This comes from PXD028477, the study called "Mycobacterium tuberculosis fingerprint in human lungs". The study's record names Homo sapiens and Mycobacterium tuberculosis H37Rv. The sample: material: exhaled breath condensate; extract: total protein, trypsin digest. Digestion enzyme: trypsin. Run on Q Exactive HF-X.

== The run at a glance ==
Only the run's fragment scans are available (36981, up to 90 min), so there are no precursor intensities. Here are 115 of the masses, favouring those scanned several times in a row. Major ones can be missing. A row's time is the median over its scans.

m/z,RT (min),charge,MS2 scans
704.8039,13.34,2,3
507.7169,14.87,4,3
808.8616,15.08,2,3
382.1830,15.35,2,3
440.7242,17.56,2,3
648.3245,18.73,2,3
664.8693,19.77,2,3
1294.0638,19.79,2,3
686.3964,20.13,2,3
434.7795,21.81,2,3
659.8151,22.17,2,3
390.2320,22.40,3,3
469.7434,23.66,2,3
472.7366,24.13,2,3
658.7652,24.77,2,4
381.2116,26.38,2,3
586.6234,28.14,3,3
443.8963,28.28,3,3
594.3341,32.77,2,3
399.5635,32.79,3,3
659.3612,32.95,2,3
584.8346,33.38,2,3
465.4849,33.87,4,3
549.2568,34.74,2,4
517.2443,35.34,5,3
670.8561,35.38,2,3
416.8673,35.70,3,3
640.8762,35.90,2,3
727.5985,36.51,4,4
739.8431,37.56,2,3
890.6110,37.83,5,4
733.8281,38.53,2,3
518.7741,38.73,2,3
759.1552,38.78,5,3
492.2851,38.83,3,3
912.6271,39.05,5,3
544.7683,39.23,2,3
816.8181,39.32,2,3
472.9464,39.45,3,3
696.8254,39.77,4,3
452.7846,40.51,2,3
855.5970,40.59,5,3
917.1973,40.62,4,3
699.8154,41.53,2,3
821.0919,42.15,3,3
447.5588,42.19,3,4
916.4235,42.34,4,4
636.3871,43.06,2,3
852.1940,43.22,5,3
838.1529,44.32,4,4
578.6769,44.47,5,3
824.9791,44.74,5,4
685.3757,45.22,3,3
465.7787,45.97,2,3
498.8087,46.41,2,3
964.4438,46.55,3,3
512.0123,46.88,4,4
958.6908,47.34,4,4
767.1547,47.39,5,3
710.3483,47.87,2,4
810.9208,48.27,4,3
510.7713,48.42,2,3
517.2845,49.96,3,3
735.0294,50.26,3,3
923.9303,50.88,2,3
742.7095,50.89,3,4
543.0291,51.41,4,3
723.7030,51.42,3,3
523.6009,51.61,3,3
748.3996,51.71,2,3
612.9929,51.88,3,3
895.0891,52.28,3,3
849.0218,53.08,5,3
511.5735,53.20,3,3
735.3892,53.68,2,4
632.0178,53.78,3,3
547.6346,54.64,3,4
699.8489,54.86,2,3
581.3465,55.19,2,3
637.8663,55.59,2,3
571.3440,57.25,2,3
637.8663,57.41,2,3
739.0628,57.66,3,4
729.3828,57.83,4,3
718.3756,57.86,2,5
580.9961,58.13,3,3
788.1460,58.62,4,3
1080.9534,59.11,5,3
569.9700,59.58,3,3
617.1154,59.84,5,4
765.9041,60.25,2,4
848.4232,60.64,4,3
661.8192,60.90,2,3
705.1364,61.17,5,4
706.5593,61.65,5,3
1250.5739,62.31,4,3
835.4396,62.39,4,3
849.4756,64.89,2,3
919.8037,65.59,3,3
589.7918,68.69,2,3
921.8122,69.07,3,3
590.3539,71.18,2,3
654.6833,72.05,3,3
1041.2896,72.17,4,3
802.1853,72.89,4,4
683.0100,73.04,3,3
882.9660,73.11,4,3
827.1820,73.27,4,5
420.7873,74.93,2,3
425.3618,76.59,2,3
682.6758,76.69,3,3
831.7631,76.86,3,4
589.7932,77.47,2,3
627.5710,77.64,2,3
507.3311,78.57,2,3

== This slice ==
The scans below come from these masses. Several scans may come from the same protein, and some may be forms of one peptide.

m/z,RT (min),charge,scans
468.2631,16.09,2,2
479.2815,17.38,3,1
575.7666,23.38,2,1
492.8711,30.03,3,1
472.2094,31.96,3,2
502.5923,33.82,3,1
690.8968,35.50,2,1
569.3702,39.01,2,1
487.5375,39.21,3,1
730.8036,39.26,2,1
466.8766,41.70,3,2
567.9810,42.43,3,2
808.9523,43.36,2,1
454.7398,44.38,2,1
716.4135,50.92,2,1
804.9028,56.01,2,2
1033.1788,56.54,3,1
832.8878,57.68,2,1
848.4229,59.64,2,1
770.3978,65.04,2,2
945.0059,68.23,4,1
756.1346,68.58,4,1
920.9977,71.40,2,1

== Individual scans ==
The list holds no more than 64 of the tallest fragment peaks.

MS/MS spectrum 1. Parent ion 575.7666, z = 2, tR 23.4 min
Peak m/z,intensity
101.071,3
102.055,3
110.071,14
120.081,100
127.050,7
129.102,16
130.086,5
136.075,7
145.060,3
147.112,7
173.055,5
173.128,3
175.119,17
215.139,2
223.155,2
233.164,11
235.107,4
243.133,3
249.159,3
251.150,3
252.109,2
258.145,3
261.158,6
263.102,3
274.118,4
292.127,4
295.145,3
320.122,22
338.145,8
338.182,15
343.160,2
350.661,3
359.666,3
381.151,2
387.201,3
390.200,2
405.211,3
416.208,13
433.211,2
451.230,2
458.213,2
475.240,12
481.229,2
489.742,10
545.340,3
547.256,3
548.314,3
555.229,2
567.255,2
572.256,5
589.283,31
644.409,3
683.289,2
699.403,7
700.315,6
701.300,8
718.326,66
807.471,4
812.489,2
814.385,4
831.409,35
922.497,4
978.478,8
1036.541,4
Peak assignments: 175.119 (y1 +R), 338.182 (y2 +Y), 475.240 (y3 +H), 589.283 (y4 +N), 295.145 (y4^2), 718.326 (y5 +E), 359.666 (y5^2), 831.409 (y6 +L), 416.208 (y6^2), 978.478 (y7 +F), 489.742 (y7^2), 547.256 (y8^2 +D), 173.055 (b2 +GD), 320.122 (b3 +F), 433.211 (b4 +L), 458.213 (y3-NH3), 572.256 (y4-NH3), 700.315 (y5-H2O), 701.300 (y5-NH3), 350.661 (y5-H2O^2), 814.385 (y6-NH3), 481.229 (y7-NH3^2), 145.060 (a2), 292.127 (a3), 405.211 (a4), 567.255 (precursor-NH3^2), 215.139 (internal LE-CO), 233.164 (internal FL-CO), 235.107 (internal DF-CO), 243.133 (internal LE), 252.109 (internal NH), 261.158 (internal FL), 263.102 (internal DF), 381.151 (internal ENH), 390.200 (internal FLE), 102.055 (Imm-E), 110.071 (Imm-H), 120.081 (Imm-F), 136.075 (Imm-Y)
Proposed peptide: GDFLENHYR - near certain, 99%

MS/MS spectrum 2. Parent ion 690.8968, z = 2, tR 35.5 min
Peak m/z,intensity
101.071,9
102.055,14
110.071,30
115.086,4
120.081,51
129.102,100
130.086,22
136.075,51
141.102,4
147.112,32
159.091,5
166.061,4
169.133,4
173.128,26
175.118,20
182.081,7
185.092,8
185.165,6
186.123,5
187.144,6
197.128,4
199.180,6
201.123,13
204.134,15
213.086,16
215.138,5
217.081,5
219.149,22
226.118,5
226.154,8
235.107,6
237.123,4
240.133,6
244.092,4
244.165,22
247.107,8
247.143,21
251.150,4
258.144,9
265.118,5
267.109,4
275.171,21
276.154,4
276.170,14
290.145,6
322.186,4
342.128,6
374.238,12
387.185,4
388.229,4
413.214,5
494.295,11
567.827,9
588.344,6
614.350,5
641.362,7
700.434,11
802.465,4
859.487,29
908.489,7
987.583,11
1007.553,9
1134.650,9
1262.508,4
Peak assignments: 147.112 (y1 +K), 204.134 (y2 +G), 275.171 (y3 +A), 374.238 (y4 +V), 802.465 (y8), 859.487 (y9 +G), 987.583 (y10 +K), 494.295 (y10^2), 1134.650 (y11 +F), 567.827 (y11^2), 641.362 (y12^2 +F), 247.143 (b2 +VF), 908.489 (b8), 1007.553 (b9 +V), 129.102 (y1-H2O), 130.086 (y1-NH3), 186.123 (y2-H2O), 258.144 (y3-NH3), 219.149 (a2), 387.185 (internal GSEL), 102.055 (Imm-E), 120.081 (Imm-F)
Proposed peptide: VFFKGSELVVAGK - near certain, 99%

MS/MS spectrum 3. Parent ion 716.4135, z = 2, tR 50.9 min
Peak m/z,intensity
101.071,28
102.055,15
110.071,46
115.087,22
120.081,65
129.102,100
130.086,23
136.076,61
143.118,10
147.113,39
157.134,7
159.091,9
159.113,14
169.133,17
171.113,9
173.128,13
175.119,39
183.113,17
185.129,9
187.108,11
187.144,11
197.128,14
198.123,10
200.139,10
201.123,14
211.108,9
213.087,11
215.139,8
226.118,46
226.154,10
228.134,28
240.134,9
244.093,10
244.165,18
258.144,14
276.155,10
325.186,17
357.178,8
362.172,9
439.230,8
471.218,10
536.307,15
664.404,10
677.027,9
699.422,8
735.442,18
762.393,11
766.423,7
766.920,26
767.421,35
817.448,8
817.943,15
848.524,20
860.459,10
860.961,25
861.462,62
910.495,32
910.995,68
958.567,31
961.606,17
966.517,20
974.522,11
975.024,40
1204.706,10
Peak assignments: 147.113 (y1 +K), 276.155 (y2 +E), 536.307 (y4 +FL), 664.404 (y5 +K), 735.442 (y6 +A), 848.524 (y7 +L), 961.606 (y8 +L), 1204.706 (y10 +NE), 228.134 (b2 +LN), 471.218 (b4 +NE), 129.102 (y1-H2O), 130.086 (y1-NH3), 258.144 (y2-H2O), 211.108 (b2-NH3), 200.139 (a2), 357.178 (internal NEL), 102.055 (Imm-E), 120.081 (Imm-F)
Proposed peptide: LNNELLAKFLEK - near certain, 99%

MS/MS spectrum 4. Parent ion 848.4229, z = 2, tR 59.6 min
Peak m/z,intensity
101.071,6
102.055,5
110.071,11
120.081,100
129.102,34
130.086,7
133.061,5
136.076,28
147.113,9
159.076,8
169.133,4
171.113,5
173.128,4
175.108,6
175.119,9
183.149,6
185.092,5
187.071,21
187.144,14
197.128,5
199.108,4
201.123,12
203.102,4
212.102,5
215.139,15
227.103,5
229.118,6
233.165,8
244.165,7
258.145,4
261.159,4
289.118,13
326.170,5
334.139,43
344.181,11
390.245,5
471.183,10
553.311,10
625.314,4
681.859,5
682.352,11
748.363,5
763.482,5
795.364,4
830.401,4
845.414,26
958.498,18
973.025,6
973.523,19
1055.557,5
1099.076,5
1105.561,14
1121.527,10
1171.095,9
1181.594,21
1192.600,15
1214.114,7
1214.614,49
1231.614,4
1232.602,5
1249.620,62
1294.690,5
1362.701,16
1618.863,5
Peak assignments: none made
Proposed peptide: not identified

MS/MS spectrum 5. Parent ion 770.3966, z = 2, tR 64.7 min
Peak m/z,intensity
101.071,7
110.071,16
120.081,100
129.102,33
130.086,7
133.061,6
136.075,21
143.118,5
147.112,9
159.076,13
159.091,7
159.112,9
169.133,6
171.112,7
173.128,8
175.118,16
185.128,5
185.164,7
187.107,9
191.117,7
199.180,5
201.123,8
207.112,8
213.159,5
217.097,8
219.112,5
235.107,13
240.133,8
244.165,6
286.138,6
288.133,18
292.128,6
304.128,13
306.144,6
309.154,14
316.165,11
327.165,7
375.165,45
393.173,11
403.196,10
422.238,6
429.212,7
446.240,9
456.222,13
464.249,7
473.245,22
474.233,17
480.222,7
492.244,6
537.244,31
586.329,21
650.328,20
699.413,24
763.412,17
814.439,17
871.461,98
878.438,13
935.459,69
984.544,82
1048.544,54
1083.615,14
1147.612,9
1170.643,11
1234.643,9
Peak assignments: 175.118 (y1 +R), 480.222 (y4 +SAM(ox)), 537.244 (y5 +G), 650.328 (y6 +L), 763.412 (y7 +I), 878.438 (y8 +D), 935.459 (y9 +G), 1048.544 (y10 +L), 1234.643 (y12 +SV), 159.076 (b2 +AS), 306.144 (b3 +F), 393.173 (b4 +S), 492.244 (b5 +V), 473.245 (y5-CH4SO), 586.329 (y6-CH4SO), 699.413 (y7-CH4SO), 814.439 (y8-CH4SO), 871.461 (y9-CH4SO), 984.544 (y10-CH4SO), 1083.615 (y11-CH4SO), 1170.643 (y12-CH4SO), 288.133 (b3-H2O), 375.165 (b4-H2O), 474.233 (b5-H2O), 464.249 (a5), 143.118 (internal LG-CO), 159.112 (internal SV-CO), 171.112 (internal LG), 185.164 (internal VL-CO), 187.107 (internal SV), 207.112 (internal SF-CO), 213.159 (internal VL), 217.097 (internal SF-H2O), 235.107 (internal SF), 286.138 (internal LGD), 120.081 (Imm-F)
Proposed peptide: ASFSVLGDILGSAM(ox)R - near certain, 99%

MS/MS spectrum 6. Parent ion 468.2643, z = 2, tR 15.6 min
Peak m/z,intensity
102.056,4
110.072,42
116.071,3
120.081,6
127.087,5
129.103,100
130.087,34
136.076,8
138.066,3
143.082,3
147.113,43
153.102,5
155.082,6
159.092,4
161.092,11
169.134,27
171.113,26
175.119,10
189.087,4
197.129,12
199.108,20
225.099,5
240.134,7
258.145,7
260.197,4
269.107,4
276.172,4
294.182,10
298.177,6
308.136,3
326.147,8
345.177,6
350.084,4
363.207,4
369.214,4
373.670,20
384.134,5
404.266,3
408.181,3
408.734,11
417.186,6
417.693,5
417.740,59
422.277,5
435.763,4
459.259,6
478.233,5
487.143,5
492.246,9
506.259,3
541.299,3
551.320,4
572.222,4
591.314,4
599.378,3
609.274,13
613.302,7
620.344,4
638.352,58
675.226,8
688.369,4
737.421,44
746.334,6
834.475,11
Peak assignments: 147.113 (y1 +K), 294.182 (y2 +F), 422.277 (y3 +K), 551.320 (y4 +E), 638.352 (y5 +S), 298.177 (b3 +LSP), 129.103 (y1-H2O), 130.087 (y1-NH3), 276.172 (y2-H2O), 404.266 (y3-H2O), 620.344 (y5-H2O), 459.259 (precursor-H2O^2), 345.177 (internal SEK), 492.246 (internal SEKF), 102.056 (Imm-E), 120.081 (Imm-F)
Proposed peptide: LSPSEKFK - very likely, 90%
From: Isoform 3 of Obscurin (OBSCN, Q5VST9-3) (or a close relative)

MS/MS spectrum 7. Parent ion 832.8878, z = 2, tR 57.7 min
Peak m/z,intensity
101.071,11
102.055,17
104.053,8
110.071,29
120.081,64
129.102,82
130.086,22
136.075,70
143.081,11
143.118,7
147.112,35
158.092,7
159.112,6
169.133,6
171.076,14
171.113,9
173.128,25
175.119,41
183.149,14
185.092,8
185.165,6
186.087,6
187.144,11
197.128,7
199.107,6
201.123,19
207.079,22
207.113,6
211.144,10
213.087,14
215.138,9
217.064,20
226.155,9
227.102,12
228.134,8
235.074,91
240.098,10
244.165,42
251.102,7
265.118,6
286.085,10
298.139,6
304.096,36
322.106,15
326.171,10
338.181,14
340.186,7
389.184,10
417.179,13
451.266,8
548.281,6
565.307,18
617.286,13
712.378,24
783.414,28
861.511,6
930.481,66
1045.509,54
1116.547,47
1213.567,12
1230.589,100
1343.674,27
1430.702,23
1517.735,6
Peak assignments: 175.119 (y1 +R), 338.181 (y2 +Y), 451.266 (y3 +L), 565.307 (y4 +N), 712.378 (y5 +F), 783.414 (y6 +A), 930.481 (y7 +F), 1045.509 (y8 +D), 1116.547 (y9 +A), 1230.589 (y10 +N), 1343.674 (y11 +I), 1430.702 (y12 +S), 1517.735 (y13 +S), 235.074 (b2 +M(ox)S), 322.106 (b3 +S), 158.092 (y1-NH3), 548.281 (y4-NH3), 1213.567 (y10-NH3), 171.076 (b2-CH4SO), 217.064 (b2-H2O), 304.096 (b3-H2O), 417.179 (b4-H2O), 207.079 (a2), 173.128 (internal SI-CO), 186.087 (internal NA), 201.123 (internal SI), 228.134 (internal IN), 104.053 (Imm-M), 120.081 (Imm-F), 136.075 (Imm-Y)
Proposed peptide: M(ox)SSINADFAFNLYR - near certain, 99%
From: Thyroxine-binding globulin (SERPINA7, P05543)

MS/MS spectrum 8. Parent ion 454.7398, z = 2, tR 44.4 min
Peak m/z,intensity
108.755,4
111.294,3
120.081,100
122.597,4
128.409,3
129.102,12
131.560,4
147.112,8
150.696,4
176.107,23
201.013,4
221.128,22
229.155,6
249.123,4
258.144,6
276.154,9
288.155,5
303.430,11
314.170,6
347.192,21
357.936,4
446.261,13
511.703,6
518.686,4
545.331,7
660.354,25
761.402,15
Peak assignments: 147.112 (y1 +K), 276.154 (y2 +E), 347.192 (y3 +A), 446.261 (y4 +V), 545.331 (y5 +V), 660.354 (y6 +D), 761.402 (y7 +T), 249.123 (b2 +FT), 129.102 (y1-H2O), 258.144 (y2-H2O), 221.128 (a2), 314.170 (internal DVV), 120.081 (Imm-F)
Proposed peptide: FTDVVAEK - near certain, 99%

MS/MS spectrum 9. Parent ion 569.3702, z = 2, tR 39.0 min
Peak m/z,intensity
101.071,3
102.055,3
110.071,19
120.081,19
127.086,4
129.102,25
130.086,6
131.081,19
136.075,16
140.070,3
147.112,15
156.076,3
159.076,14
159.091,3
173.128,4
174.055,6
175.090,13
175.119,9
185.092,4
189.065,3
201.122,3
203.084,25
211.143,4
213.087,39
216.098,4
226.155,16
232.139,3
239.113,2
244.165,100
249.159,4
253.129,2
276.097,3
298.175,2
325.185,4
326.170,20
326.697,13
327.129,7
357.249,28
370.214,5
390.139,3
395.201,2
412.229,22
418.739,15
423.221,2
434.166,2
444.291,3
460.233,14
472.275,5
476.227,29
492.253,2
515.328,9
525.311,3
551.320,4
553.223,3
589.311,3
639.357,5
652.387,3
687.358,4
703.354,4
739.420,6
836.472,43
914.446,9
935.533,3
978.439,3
Peak assignments: none made
Proposed peptide: unassigned

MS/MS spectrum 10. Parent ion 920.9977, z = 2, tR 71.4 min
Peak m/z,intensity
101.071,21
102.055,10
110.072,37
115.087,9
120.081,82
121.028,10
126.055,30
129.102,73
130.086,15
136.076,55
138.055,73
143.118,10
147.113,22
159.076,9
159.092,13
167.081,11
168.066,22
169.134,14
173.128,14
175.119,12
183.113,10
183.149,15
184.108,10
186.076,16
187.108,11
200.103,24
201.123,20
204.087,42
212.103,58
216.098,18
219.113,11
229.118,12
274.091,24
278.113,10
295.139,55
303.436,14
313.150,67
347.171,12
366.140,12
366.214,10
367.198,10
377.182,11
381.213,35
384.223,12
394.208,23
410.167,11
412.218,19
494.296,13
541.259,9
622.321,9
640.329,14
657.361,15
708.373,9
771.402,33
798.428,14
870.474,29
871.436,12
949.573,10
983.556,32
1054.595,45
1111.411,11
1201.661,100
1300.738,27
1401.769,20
Peak assignments: 147.113 (y1 +K), 381.213 (y3 +SF), 494.296 (y4 +I), 657.361 (y5 +Y), 771.402 (y6 +N), 870.474 (y7 +V), 983.556 (y8 +L), 1054.595 (y9 +A), 1201.661 (y10 +F), 1300.738 (y11 +V), 1401.769 (y12 +T), 229.118 (b2 +LD), 541.259 (b5 +PNT), 640.329 (b6 +V), 129.102 (y1-H2O), 130.086 (y1-NH3), 798.428 (y14-NH3^2), 622.321 (b6-H2O), 201.123 (a2), 295.139 (internal PNT-H2O), 313.150 (internal PNT), 377.182 (internal VNY), 412.218 (internal PNTV), 120.081 (Imm-F), 136.076 (Imm-Y)
Proposed peptide: LDPNTVFALVNYISFK - near certain, 99%

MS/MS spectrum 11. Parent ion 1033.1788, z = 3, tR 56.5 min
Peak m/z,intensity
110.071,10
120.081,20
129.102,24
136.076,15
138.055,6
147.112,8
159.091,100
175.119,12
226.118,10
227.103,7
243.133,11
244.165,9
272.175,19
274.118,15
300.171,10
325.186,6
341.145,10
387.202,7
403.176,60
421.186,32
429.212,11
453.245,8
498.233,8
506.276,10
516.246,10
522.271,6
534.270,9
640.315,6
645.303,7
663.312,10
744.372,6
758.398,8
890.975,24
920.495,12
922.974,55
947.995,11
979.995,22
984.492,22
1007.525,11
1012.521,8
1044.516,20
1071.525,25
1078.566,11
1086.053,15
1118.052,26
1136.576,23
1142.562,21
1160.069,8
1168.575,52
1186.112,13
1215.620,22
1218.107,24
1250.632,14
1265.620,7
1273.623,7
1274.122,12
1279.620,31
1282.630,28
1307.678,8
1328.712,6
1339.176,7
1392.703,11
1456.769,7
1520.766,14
Peak assignments: 175.119 (y1 +R), 522.271 (y4 +VM(ox)T), 758.398 (y6 +HV), 984.492 (y8 +PE), 1071.525 (y9 +S), 1142.562 (y10 +A), 1279.620 (y11 +H), 640.315 (y11^2), 1392.703 (y12 +I), 1520.766 (y13 +Q), 922.974 (y16^2 +PQV), 979.995 (y17^2 +N), 1044.516 (y18^2 +E), 1118.052 (y19^2 +F), 1168.575 (y20^2 +T), 1218.107 (y21^2 +V), 1282.630 (y22^2 +E), 1339.176 (y23^2 +I), 421.186 (b3 +FSW), 534.270 (b4 +I), 663.312 (b5 +E), 920.495 (y8-CH4SO), 1007.525 (y9-CH4SO), 1078.566 (y10-CH4SO), 1215.620 (y11-CH4SO), 1328.712 (y12-CH4SO), 1456.769 (y13-CH4SO), 890.975 (y16-CH4SO^2), 947.995 (y17-CH4SO^2), 1012.521 (y18-CH4SO^2), 1086.053 (y19-CH4SO^2), 1136.576 (y20-CH4SO^2), 1160.069 (y20-NH3^2), 1186.112 (y21-CH4SO^2), 1250.632 (y22-CH4SO^2), 1273.623 (y22-H2O^2), 1274.122 (y22-NH3^2), 403.176 (b3-H2O), 645.303 (b5-H2O), 744.372 (b6-H2O), 506.276 (a4), 226.118 (internal PQ), 227.103 (internal PE), 243.133 (internal IE), 272.175 (internal WI-CO), 274.118 (internal SW), 300.171 (internal WI), 325.186 (internal PQV), 341.145 (internal ENP), 387.202 (internal SWI), 429.212 (internal WIE), 453.245 (internal PQVQ), 516.246 (internal SWIE), 110.071 (Imm-H), 120.081 (Imm-F), 159.091 (Imm-W)
Proposed peptide: FSWIEVTFENPQVQIHASPEHVVM(ox)TR - near certain, 99%

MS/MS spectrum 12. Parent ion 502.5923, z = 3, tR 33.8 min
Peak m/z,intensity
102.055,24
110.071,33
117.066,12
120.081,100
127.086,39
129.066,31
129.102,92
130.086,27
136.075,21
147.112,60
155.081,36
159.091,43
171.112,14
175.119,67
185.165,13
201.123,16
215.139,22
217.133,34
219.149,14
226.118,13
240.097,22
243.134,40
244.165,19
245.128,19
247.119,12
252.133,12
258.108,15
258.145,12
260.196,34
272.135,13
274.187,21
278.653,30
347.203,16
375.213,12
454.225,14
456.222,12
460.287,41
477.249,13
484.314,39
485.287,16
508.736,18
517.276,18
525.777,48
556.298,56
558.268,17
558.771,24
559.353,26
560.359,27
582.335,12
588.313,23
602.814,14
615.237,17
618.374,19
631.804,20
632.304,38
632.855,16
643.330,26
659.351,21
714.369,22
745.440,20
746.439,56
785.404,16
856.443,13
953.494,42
Peak assignments: 175.119 (y1 +R), 556.298 (y4 +PFH), 278.653 (y4^2), 643.330 (y5 +S), 714.369 (y6 +A), 785.404 (y7 +A), 856.443 (y8 +A), 953.494 (y9 +P), 477.249 (y9^2), 525.777 (y10^2 +P), 602.814 (y12^2 +PG), 456.222 (b5), 252.133 (internal GPP), 517.276 (internal PPGPPA), 110.071 (Imm-H), 120.081 (Imm-F)
Proposed peptide: FGPPGPPAAASPFHR - near certain, 99%

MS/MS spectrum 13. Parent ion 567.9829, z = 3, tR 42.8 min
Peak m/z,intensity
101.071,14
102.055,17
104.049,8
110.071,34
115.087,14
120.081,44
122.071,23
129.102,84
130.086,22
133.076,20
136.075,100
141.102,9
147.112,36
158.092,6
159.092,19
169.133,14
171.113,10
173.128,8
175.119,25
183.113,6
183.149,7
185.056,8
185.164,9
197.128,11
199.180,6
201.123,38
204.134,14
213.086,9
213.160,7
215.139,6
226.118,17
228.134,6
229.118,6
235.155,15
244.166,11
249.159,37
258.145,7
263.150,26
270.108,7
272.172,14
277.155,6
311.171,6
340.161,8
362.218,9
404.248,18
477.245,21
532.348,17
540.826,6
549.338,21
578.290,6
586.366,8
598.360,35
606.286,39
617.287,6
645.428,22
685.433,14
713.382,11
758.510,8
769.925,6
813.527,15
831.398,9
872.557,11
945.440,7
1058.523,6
Peak assignments: 175.119 (y1 +R), 586.366 (y5), 685.433 (y6 +V), 813.527 (y7 +K), 598.360 (y11^2), 713.382 (y13^2 +DD), 769.925 (y14^2 +I), 277.155 (b2 +YI), 158.092 (y1-NH3), 540.826 (y10-H2O^2), 249.159 (a2), 270.108 (internal PDG), 136.075 (Imm-Y)
Proposed peptide: YIDDPDGLKVNIIAR - very likely, 90%

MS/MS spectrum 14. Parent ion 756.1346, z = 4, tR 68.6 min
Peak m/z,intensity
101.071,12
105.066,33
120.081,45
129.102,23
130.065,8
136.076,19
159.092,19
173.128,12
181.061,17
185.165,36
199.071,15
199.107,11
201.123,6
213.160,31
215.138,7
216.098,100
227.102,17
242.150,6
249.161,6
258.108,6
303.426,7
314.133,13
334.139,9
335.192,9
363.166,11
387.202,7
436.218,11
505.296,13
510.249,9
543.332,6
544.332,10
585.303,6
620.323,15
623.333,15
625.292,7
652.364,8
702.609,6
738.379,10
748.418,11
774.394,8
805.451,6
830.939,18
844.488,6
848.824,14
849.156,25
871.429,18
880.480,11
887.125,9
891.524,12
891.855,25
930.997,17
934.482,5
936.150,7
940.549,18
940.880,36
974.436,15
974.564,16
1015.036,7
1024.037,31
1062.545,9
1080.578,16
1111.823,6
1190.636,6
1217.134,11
Peak assignments: 335.192 (y3 +STK), 505.296 (y5 +GI), 620.323 (y6 +N(deam)), 748.418 (y7 +K), 934.482 (y9 +AD), 1062.545 (y10 +Q), 1190.636 (y11 +K), 652.364 (y12^2 +L), 774.394 (y14^2 +ED), 830.939 (y15^2 +I), 880.480 (y16^2 +V), 930.997 (y17^2 +T), 1024.037 (y18^2 +W), 1080.578 (y19^2 +L), 1217.134 (y21^2 +SW), 887.125 (y23^3 +PE), 936.150 (y24^3 +F), 216.098 (b2 +SQ), 363.166 (b3 +F), 129.102 (y1-H2O), 159.092 (y3-H2O^2), 1015.036 (y18-H2O^2), 199.071 (b2-NH3), 173.128 (internal TV-CO), 185.165 (internal VI-CO), 199.107 (internal PE-CO), 201.123 (internal TV), 213.160 (internal VI), 227.102 (internal PE), 314.133 (internal PES), 387.202 (internal SWL), 101.071 (Imm-Q), 120.081 (Imm-F)
Proposed peptide: SQFPESWLWTVIEDLKQADKN(deam)GISTK - near certain, 99%

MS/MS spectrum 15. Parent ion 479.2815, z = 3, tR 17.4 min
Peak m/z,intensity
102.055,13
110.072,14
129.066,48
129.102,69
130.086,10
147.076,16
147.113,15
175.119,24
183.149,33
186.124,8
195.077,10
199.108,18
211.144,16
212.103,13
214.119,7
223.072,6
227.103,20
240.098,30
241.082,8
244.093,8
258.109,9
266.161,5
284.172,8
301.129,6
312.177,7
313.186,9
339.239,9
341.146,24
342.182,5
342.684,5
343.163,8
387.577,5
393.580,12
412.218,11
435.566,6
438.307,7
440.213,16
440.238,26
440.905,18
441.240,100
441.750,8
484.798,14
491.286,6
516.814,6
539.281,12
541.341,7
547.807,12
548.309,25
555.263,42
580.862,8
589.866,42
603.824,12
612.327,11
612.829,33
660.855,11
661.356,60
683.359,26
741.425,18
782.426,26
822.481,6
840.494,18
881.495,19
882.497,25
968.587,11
Peak assignments: 147.113 (y1 +K), 284.172 (y2 +H), 741.425 (y6), 840.494 (y7 +V), 968.587 (y8 +K), 484.798 (y8^2), 541.341 (y9^2 +L), 589.866 (y10^2 +P), 393.580 (y10^3), 258.109 (b2 +EQ), 129.102 (y1-H2O), 130.086 (y1-NH3), 266.161 (y2-H2O), 822.481 (y7-H2O), 580.862 (y10-H2O^2), 240.098 (b2-H2O), 241.082 (b2-NH3), 102.055 (a1), 339.239 (internal PLK), 438.307 (internal PLKV), 110.072 (Imm-H)
Proposed peptide: EQPLKVSK(cm)ALHK - likely, 70%

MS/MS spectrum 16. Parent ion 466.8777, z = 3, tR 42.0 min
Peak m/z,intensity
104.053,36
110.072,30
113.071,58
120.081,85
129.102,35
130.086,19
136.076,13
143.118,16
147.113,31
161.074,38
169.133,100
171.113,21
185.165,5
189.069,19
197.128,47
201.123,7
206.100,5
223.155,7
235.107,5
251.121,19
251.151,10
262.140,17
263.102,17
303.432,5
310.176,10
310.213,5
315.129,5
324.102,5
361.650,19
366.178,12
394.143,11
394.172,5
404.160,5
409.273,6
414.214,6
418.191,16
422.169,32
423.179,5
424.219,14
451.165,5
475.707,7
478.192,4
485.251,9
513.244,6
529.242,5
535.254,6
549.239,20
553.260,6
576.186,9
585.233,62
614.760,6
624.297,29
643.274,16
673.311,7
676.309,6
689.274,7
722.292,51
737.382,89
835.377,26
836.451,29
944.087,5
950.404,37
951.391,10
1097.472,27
Peak assignments: 147.113 (y1 +K), 262.140 (y2 +D), 422.169 (y3 +C(cam)), 585.233 (y4 +Y), 722.292 (y5 +H), 361.650 (y5^2), 835.377 (y6 +L), 418.191 (y6^2), 950.404 (y7 +D), 475.707 (y7^2), 1097.472 (y8 +F), 549.239 (y8^2), 614.760 (y9^2 +M), 643.274 (y10^2 +G), 171.113 (b2 +LG), 129.102 (y1-H2O), 130.086 (y1-NH3), 404.160 (y3-H2O), 143.118 (a2), 161.074 (internal GM-CO), 189.069 (internal GM), 223.155 (internal LH-CO), 235.107 (internal FD-CO), 251.151 (internal LH), 263.102 (internal FD), 324.102 (internal YC(cam)), 366.178 (internal DLH), 394.143 (internal MFD), 414.214 (internal LHY), 451.165 (internal GMFD), 513.244 (internal FDLH), 529.242 (internal DLHY), 576.186 (internal HYC(cam)D), 104.053 (Imm-M), 110.072 (Imm-H), 120.081 (Imm-F), 136.076 (Imm-Y)
Proposed peptide: LGMFDLHYC(cam)DK - near certain, 99%

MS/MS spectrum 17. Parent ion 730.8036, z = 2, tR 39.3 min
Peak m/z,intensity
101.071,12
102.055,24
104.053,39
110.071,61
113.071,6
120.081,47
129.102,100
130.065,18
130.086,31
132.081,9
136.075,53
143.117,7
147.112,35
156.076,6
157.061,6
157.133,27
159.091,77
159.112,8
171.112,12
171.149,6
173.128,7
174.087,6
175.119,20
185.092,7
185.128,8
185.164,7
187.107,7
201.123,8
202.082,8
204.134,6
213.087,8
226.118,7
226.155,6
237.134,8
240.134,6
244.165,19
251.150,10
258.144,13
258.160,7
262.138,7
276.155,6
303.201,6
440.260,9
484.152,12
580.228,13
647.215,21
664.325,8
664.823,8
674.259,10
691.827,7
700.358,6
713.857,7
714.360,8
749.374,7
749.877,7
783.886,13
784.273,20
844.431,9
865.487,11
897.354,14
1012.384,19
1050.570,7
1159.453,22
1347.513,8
Against scan 16, this peptide measures about 61.98 Da heavier. Shared peaks include scan 16's b2, y1 and y2. Shifted by that mass: scan 16's y3 to 484.152, y4 to 647.215, y5 to 784.273, y6 to 897.354, y7 to 1012.384.
Peak assignments: 147.112 (y1 +K), 262.138 (y2 +D), 484.152 (y3 +C(cys)), 647.215 (y4 +Y), 784.273 (y5 +H), 897.354 (y6 +L), 1012.384 (y7 +D), 1159.453 (y8 +F), 580.228 (y8^2), 1347.513 (y10 +GM), 674.259 (y10^2), 171.112 (b2 +LG), 129.102 (y1-H2O), 130.086 (y1-NH3), 143.117 (a2), 251.150 (internal LH), 104.053 (Imm-M), 110.071 (Imm-H), 120.081 (Imm-F), 136.075 (Imm-Y)
Proposed peptide: LGMFDLHYC(cys)DK - very likely, 90%

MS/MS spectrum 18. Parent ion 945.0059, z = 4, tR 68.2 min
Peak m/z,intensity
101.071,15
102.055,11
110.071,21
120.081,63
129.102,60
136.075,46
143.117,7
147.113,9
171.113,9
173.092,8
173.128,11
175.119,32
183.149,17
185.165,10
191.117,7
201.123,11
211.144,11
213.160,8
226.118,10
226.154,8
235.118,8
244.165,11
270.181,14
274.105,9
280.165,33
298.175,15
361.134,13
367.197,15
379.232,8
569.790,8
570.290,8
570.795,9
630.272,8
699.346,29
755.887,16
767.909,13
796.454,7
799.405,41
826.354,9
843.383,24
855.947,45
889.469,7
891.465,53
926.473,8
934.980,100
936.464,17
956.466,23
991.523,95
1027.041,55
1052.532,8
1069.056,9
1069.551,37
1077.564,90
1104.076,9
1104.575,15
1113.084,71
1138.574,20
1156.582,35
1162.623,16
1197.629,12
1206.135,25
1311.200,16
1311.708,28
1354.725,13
Peak assignments: 175.119 (y1 +R), 570.795 (y9^2), 699.346 (y12^2 +GAE), 755.887 (y13^2 +L), 799.405 (y14^2 +S), 855.947 (y15^2 +L), 891.465 (y16^2 +A), 934.980 (y17^2 +S), 991.523 (y18^2 +L), 1027.041 (y19^2 +A), 1077.564 (y20^2 +T), 1113.084 (y21^2 +A), 1162.623 (y22^2 +V), 1206.135 (y23^2 +S), 1311.200 (y25^2 +PL), 1354.725 (y26^2 +S), 274.105 (b3 +SGE), 361.134 (b4 +S), 630.272 (b7 +PTA), 843.383 (b9 +NV), 956.466 (b10 +L), 1069.551 (b11 +L), 1156.582 (b12 +S), 926.473 (y17-NH3^2), 1069.056 (y20-NH3^2), 1104.076 (y21-H2O^2), 1104.575 (y21-NH3^2), 1197.629 (y23-NH3^2), 826.354 (b9-NH3), 1052.532 (b11-NH3), 1138.574 (b12-H2O), 143.117 (internal VA-CO), 171.113 (internal VA), 173.092 (internal TA), 173.128 (internal LS-CO), 183.149 (internal PL-CO), 185.165 (internal VL-CO), 201.123 (internal LS), 211.144 (internal PL), 213.160 (internal VL), 280.165 (internal LSP-H2O), 298.175 (internal LSP), 101.071 (Imm-Q), 102.055 (Imm-E), 110.071 (Imm-H), 1311.708 (y25^2 isotope)
Proposed peptide: SGESPTANVLLSPLSVATALSALSLGAEQRTESNIHR - near certain, 99%

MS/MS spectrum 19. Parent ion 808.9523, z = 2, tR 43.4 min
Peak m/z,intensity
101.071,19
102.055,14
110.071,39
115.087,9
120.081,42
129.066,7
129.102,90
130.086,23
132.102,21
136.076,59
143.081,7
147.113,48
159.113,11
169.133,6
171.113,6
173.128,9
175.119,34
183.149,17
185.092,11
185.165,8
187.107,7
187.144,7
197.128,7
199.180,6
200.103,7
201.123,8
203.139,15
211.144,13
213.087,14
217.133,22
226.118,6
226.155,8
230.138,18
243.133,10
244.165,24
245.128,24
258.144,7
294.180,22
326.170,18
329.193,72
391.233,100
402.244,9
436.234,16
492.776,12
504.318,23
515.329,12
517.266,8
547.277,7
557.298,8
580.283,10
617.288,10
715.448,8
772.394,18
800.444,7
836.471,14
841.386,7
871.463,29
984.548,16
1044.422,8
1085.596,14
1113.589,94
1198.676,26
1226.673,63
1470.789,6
Peak assignments: 147.113 (y1 +K), 294.180 (y2 +F), 391.233 (y3 +P), 504.318 (y4 +L), 772.394 (b7), 871.463 (b8 +V), 436.234 (b8^2), 984.548 (b9 +L), 492.776 (b9^2), 1113.589 (b10 +E), 557.298 (b10^2), 1226.673 (b11 +L), 1470.789 (b13 +PF), 129.102 (y1-H2O), 130.086 (y1-NH3), 1085.596 (a10), 1198.676 (a11), 800.444 (precursor-NH3^2), 101.071 (Imm-Q), 102.055 (Imm-E), 120.081 (Imm-F)
Proposed peptide: RVAESTQVLELPFK - near certain, 99%

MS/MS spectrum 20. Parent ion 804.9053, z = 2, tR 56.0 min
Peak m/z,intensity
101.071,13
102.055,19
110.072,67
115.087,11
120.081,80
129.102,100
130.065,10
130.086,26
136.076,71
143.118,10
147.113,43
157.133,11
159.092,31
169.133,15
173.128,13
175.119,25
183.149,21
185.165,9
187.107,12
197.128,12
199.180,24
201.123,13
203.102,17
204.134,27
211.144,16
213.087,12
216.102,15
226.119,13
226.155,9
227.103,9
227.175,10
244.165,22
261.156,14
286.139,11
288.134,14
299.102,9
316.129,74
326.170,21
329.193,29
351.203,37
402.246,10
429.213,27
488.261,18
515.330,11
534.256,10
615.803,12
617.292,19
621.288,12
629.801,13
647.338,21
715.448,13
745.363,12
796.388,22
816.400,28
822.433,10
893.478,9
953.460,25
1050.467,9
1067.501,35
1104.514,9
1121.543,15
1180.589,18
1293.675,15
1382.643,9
Peak assignments: 147.113 (y1 +K), 204.134 (y2 +G), 351.203 (y3 +F), 488.261 (y4 +H), 745.363 (y6 +QE), 816.400 (y7 +A), 953.460 (y8 +H), 1067.501 (y9 +N), 534.256 (y9^2), 1180.589 (y10 +L), 1293.675 (y11 +L), 647.338 (y11^2), 316.129 (b2 +WE), 429.213 (b3 +L), 1121.543 (b9), 629.801 (b10^2 +H), 129.102 (y1-H2O), 130.086 (y1-NH3), 187.107 (y2-NH3), 1050.467 (y9-NH3), 1104.514 (b9-NH3), 621.288 (b10-NH3^2), 288.134 (a2), 796.388 (precursor-NH3^2), 199.180 (internal LL-CO), 227.175 (internal LL), 101.071 (Imm-Q), 102.055 (Imm-E), 110.072 (Imm-H), 120.081 (Imm-F), 159.092 (Imm-W)
Proposed peptide: WELLNHAQEHFGK - very likely, 90%

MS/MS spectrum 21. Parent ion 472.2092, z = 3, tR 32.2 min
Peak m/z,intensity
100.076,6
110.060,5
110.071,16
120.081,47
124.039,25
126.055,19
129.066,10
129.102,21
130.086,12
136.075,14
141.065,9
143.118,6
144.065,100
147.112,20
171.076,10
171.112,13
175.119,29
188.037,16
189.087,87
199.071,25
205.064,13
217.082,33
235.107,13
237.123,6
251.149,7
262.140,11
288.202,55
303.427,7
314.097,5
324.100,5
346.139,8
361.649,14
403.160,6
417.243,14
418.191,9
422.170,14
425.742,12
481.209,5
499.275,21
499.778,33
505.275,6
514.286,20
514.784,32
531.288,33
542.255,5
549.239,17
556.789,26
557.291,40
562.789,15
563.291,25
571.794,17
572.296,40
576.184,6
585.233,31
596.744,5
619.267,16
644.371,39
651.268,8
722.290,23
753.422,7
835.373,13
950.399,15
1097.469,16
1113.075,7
Relative to scan 16, this peptide measures about 15.99 Da heavier. The peaks in common include scan 16's y4, y5, y5^2, y6, y6^2, y7, y8 and y8^2. Moved by the same mass, divided by the ion's charge: scan 16's y10^2 to 651.268.
Peak assignments: 147.112 (y1 +K), 262.140 (y2 +D), 422.170 (y3 +C(cam)), 585.233 (y4 +Y), 722.290 (y5 +H), 361.649 (y5^2), 835.373 (y6 +L), 418.191 (y6^2), 950.399 (y7 +D), 1097.469 (y8 +F), 549.239 (y8^2), 651.268 (y10^2 +GM(ox)), 171.112 (b2 +LG), 129.102 (y1-H2O), 130.086 (y1-NH3), 619.267 (y10-CH4SO^2), 143.118 (a2), 576.184 (internal HYC(cam)D), 110.071 (Imm-H), 120.081 (Imm-F), 136.075 (Imm-Y)
Proposed peptide: LGM(ox)FDLHYC(cam)DK - near certain, 99%

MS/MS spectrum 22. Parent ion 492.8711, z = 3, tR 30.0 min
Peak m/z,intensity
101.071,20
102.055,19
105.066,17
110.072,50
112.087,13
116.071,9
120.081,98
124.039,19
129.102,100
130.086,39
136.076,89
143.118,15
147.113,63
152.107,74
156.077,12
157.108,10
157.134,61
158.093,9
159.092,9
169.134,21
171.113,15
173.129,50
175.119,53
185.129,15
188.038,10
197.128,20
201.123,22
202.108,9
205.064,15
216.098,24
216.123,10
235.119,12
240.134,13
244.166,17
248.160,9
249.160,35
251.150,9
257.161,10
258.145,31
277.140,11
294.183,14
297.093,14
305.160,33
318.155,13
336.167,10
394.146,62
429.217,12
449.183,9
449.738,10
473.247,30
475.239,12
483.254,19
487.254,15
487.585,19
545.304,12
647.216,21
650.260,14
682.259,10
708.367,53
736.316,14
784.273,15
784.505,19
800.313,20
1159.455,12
Compared with scan 17, the neutral mass is about 16.00 Da heavier. Recurring here: scan 17's b2, y1, y4, y5 and y8. Shifted by that mass, divided by the ion's charge: that scan's y10^2 to 682.259.
Peak assignments: 147.113 (y1 +K), 647.216 (y4 +YC(cys)D), 784.273 (y5 +H), 449.183 (y6^2 +L), 1159.455 (y8 +FD), 682.259 (y10^2 +GM(ox)), 171.113 (b2 +LG), 129.102 (y1-H2O), 130.086 (y1-NH3), 650.260 (y10-CH4SO^2), 143.118 (a2), 110.072 (Imm-H), 120.081 (Imm-F), 136.076 (Imm-Y)
Proposed peptide: LGM(ox)FDLHYC(cys)DK - likely, 70%

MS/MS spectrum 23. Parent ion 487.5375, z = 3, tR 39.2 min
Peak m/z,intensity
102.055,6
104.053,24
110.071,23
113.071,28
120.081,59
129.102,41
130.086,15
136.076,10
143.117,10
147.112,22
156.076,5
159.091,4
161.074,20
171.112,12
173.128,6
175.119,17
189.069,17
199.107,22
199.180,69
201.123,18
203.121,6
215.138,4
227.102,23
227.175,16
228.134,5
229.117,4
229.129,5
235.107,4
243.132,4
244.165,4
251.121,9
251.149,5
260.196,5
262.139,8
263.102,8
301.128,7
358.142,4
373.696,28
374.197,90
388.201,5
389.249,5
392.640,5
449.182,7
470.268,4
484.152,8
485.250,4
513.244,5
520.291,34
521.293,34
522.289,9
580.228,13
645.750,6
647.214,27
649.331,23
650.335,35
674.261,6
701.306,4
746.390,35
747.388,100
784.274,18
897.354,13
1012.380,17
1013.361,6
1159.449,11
The same neutral mass as scan 17, at another charge and at about the same time. Recurring here: scan 17's y3, y4, y5, y6, y7, y8, y8^2 and y10^2.
Peak assignments: 147.112 (y1 +K), 262.139 (y2 +D), 484.152 (y3 +C(cys)), 647.214 (y4 +Y), 784.274 (y5 +H), 392.640 (y5^2), 897.354 (y6 +L), 449.182 (y6^2), 1012.380 (y7 +D), 1159.449 (y8 +F), 580.228 (y8^2), 645.750 (y9^2 +M), 674.261 (y10^2 +G), 171.112 (b2 +LG), 129.102 (y1-H2O), 130.086 (y1-NH3), 143.117 (a2), 513.244 (internal FDLH), 104.053 (Imm-M), 110.071 (Imm-H), 120.081 (Imm-F), 136.076 (Imm-Y)
Proposed peptide: LGMFDLHYC(cys)DK - very likely, 90%

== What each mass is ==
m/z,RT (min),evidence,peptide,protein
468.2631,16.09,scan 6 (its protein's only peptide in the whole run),LSPSEKFK,OBSCN (or a close relative) (rests on one peptide)
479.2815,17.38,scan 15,EQPLKVSK(cm)ALHK (uncertain),-
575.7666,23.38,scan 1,GDFLENHYR,-
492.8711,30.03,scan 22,LGM(ox)FDLHYC(cys)DK (uncertain),-
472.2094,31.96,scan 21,LGM(ox)FDLHYC(cam)DK,-
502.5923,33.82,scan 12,FGPPGPPAAASPFHR,-
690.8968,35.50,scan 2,VFFKGSELVVAGK,-
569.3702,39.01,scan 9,no label,-
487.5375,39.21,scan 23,LGMFDLHYC(cys)DK,-
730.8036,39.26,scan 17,LGMFDLHYC(cys)DK,-
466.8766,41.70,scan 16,LGMFDLHYC(cam)DK,-
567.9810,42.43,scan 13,YIDDPDGLKVNIIAR,-
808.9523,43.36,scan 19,RVAESTQVLELPFK,-
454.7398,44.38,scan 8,FTDVVAEK,-
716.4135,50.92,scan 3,LNNELLAKFLEK,-
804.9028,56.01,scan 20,WELLNHAQEHFGK,-
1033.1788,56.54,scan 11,FSWIEVTFENPQVQIHASPEHVVM(ox)TR,-
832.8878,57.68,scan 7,M(ox)SSINADFAFNLYR,SERPINA7
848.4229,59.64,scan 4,no label,-
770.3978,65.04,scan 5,ASFSVLGDILGSAM(ox)R,-
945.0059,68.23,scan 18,SGESPTANVLLSPLSVATALSALSLGAEQRTESNIHR,-
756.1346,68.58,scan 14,SQFPESWLWTVIEDLKQADKN(deam)GISTK,-
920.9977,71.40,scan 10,LDPNTVFALVNYISFK,-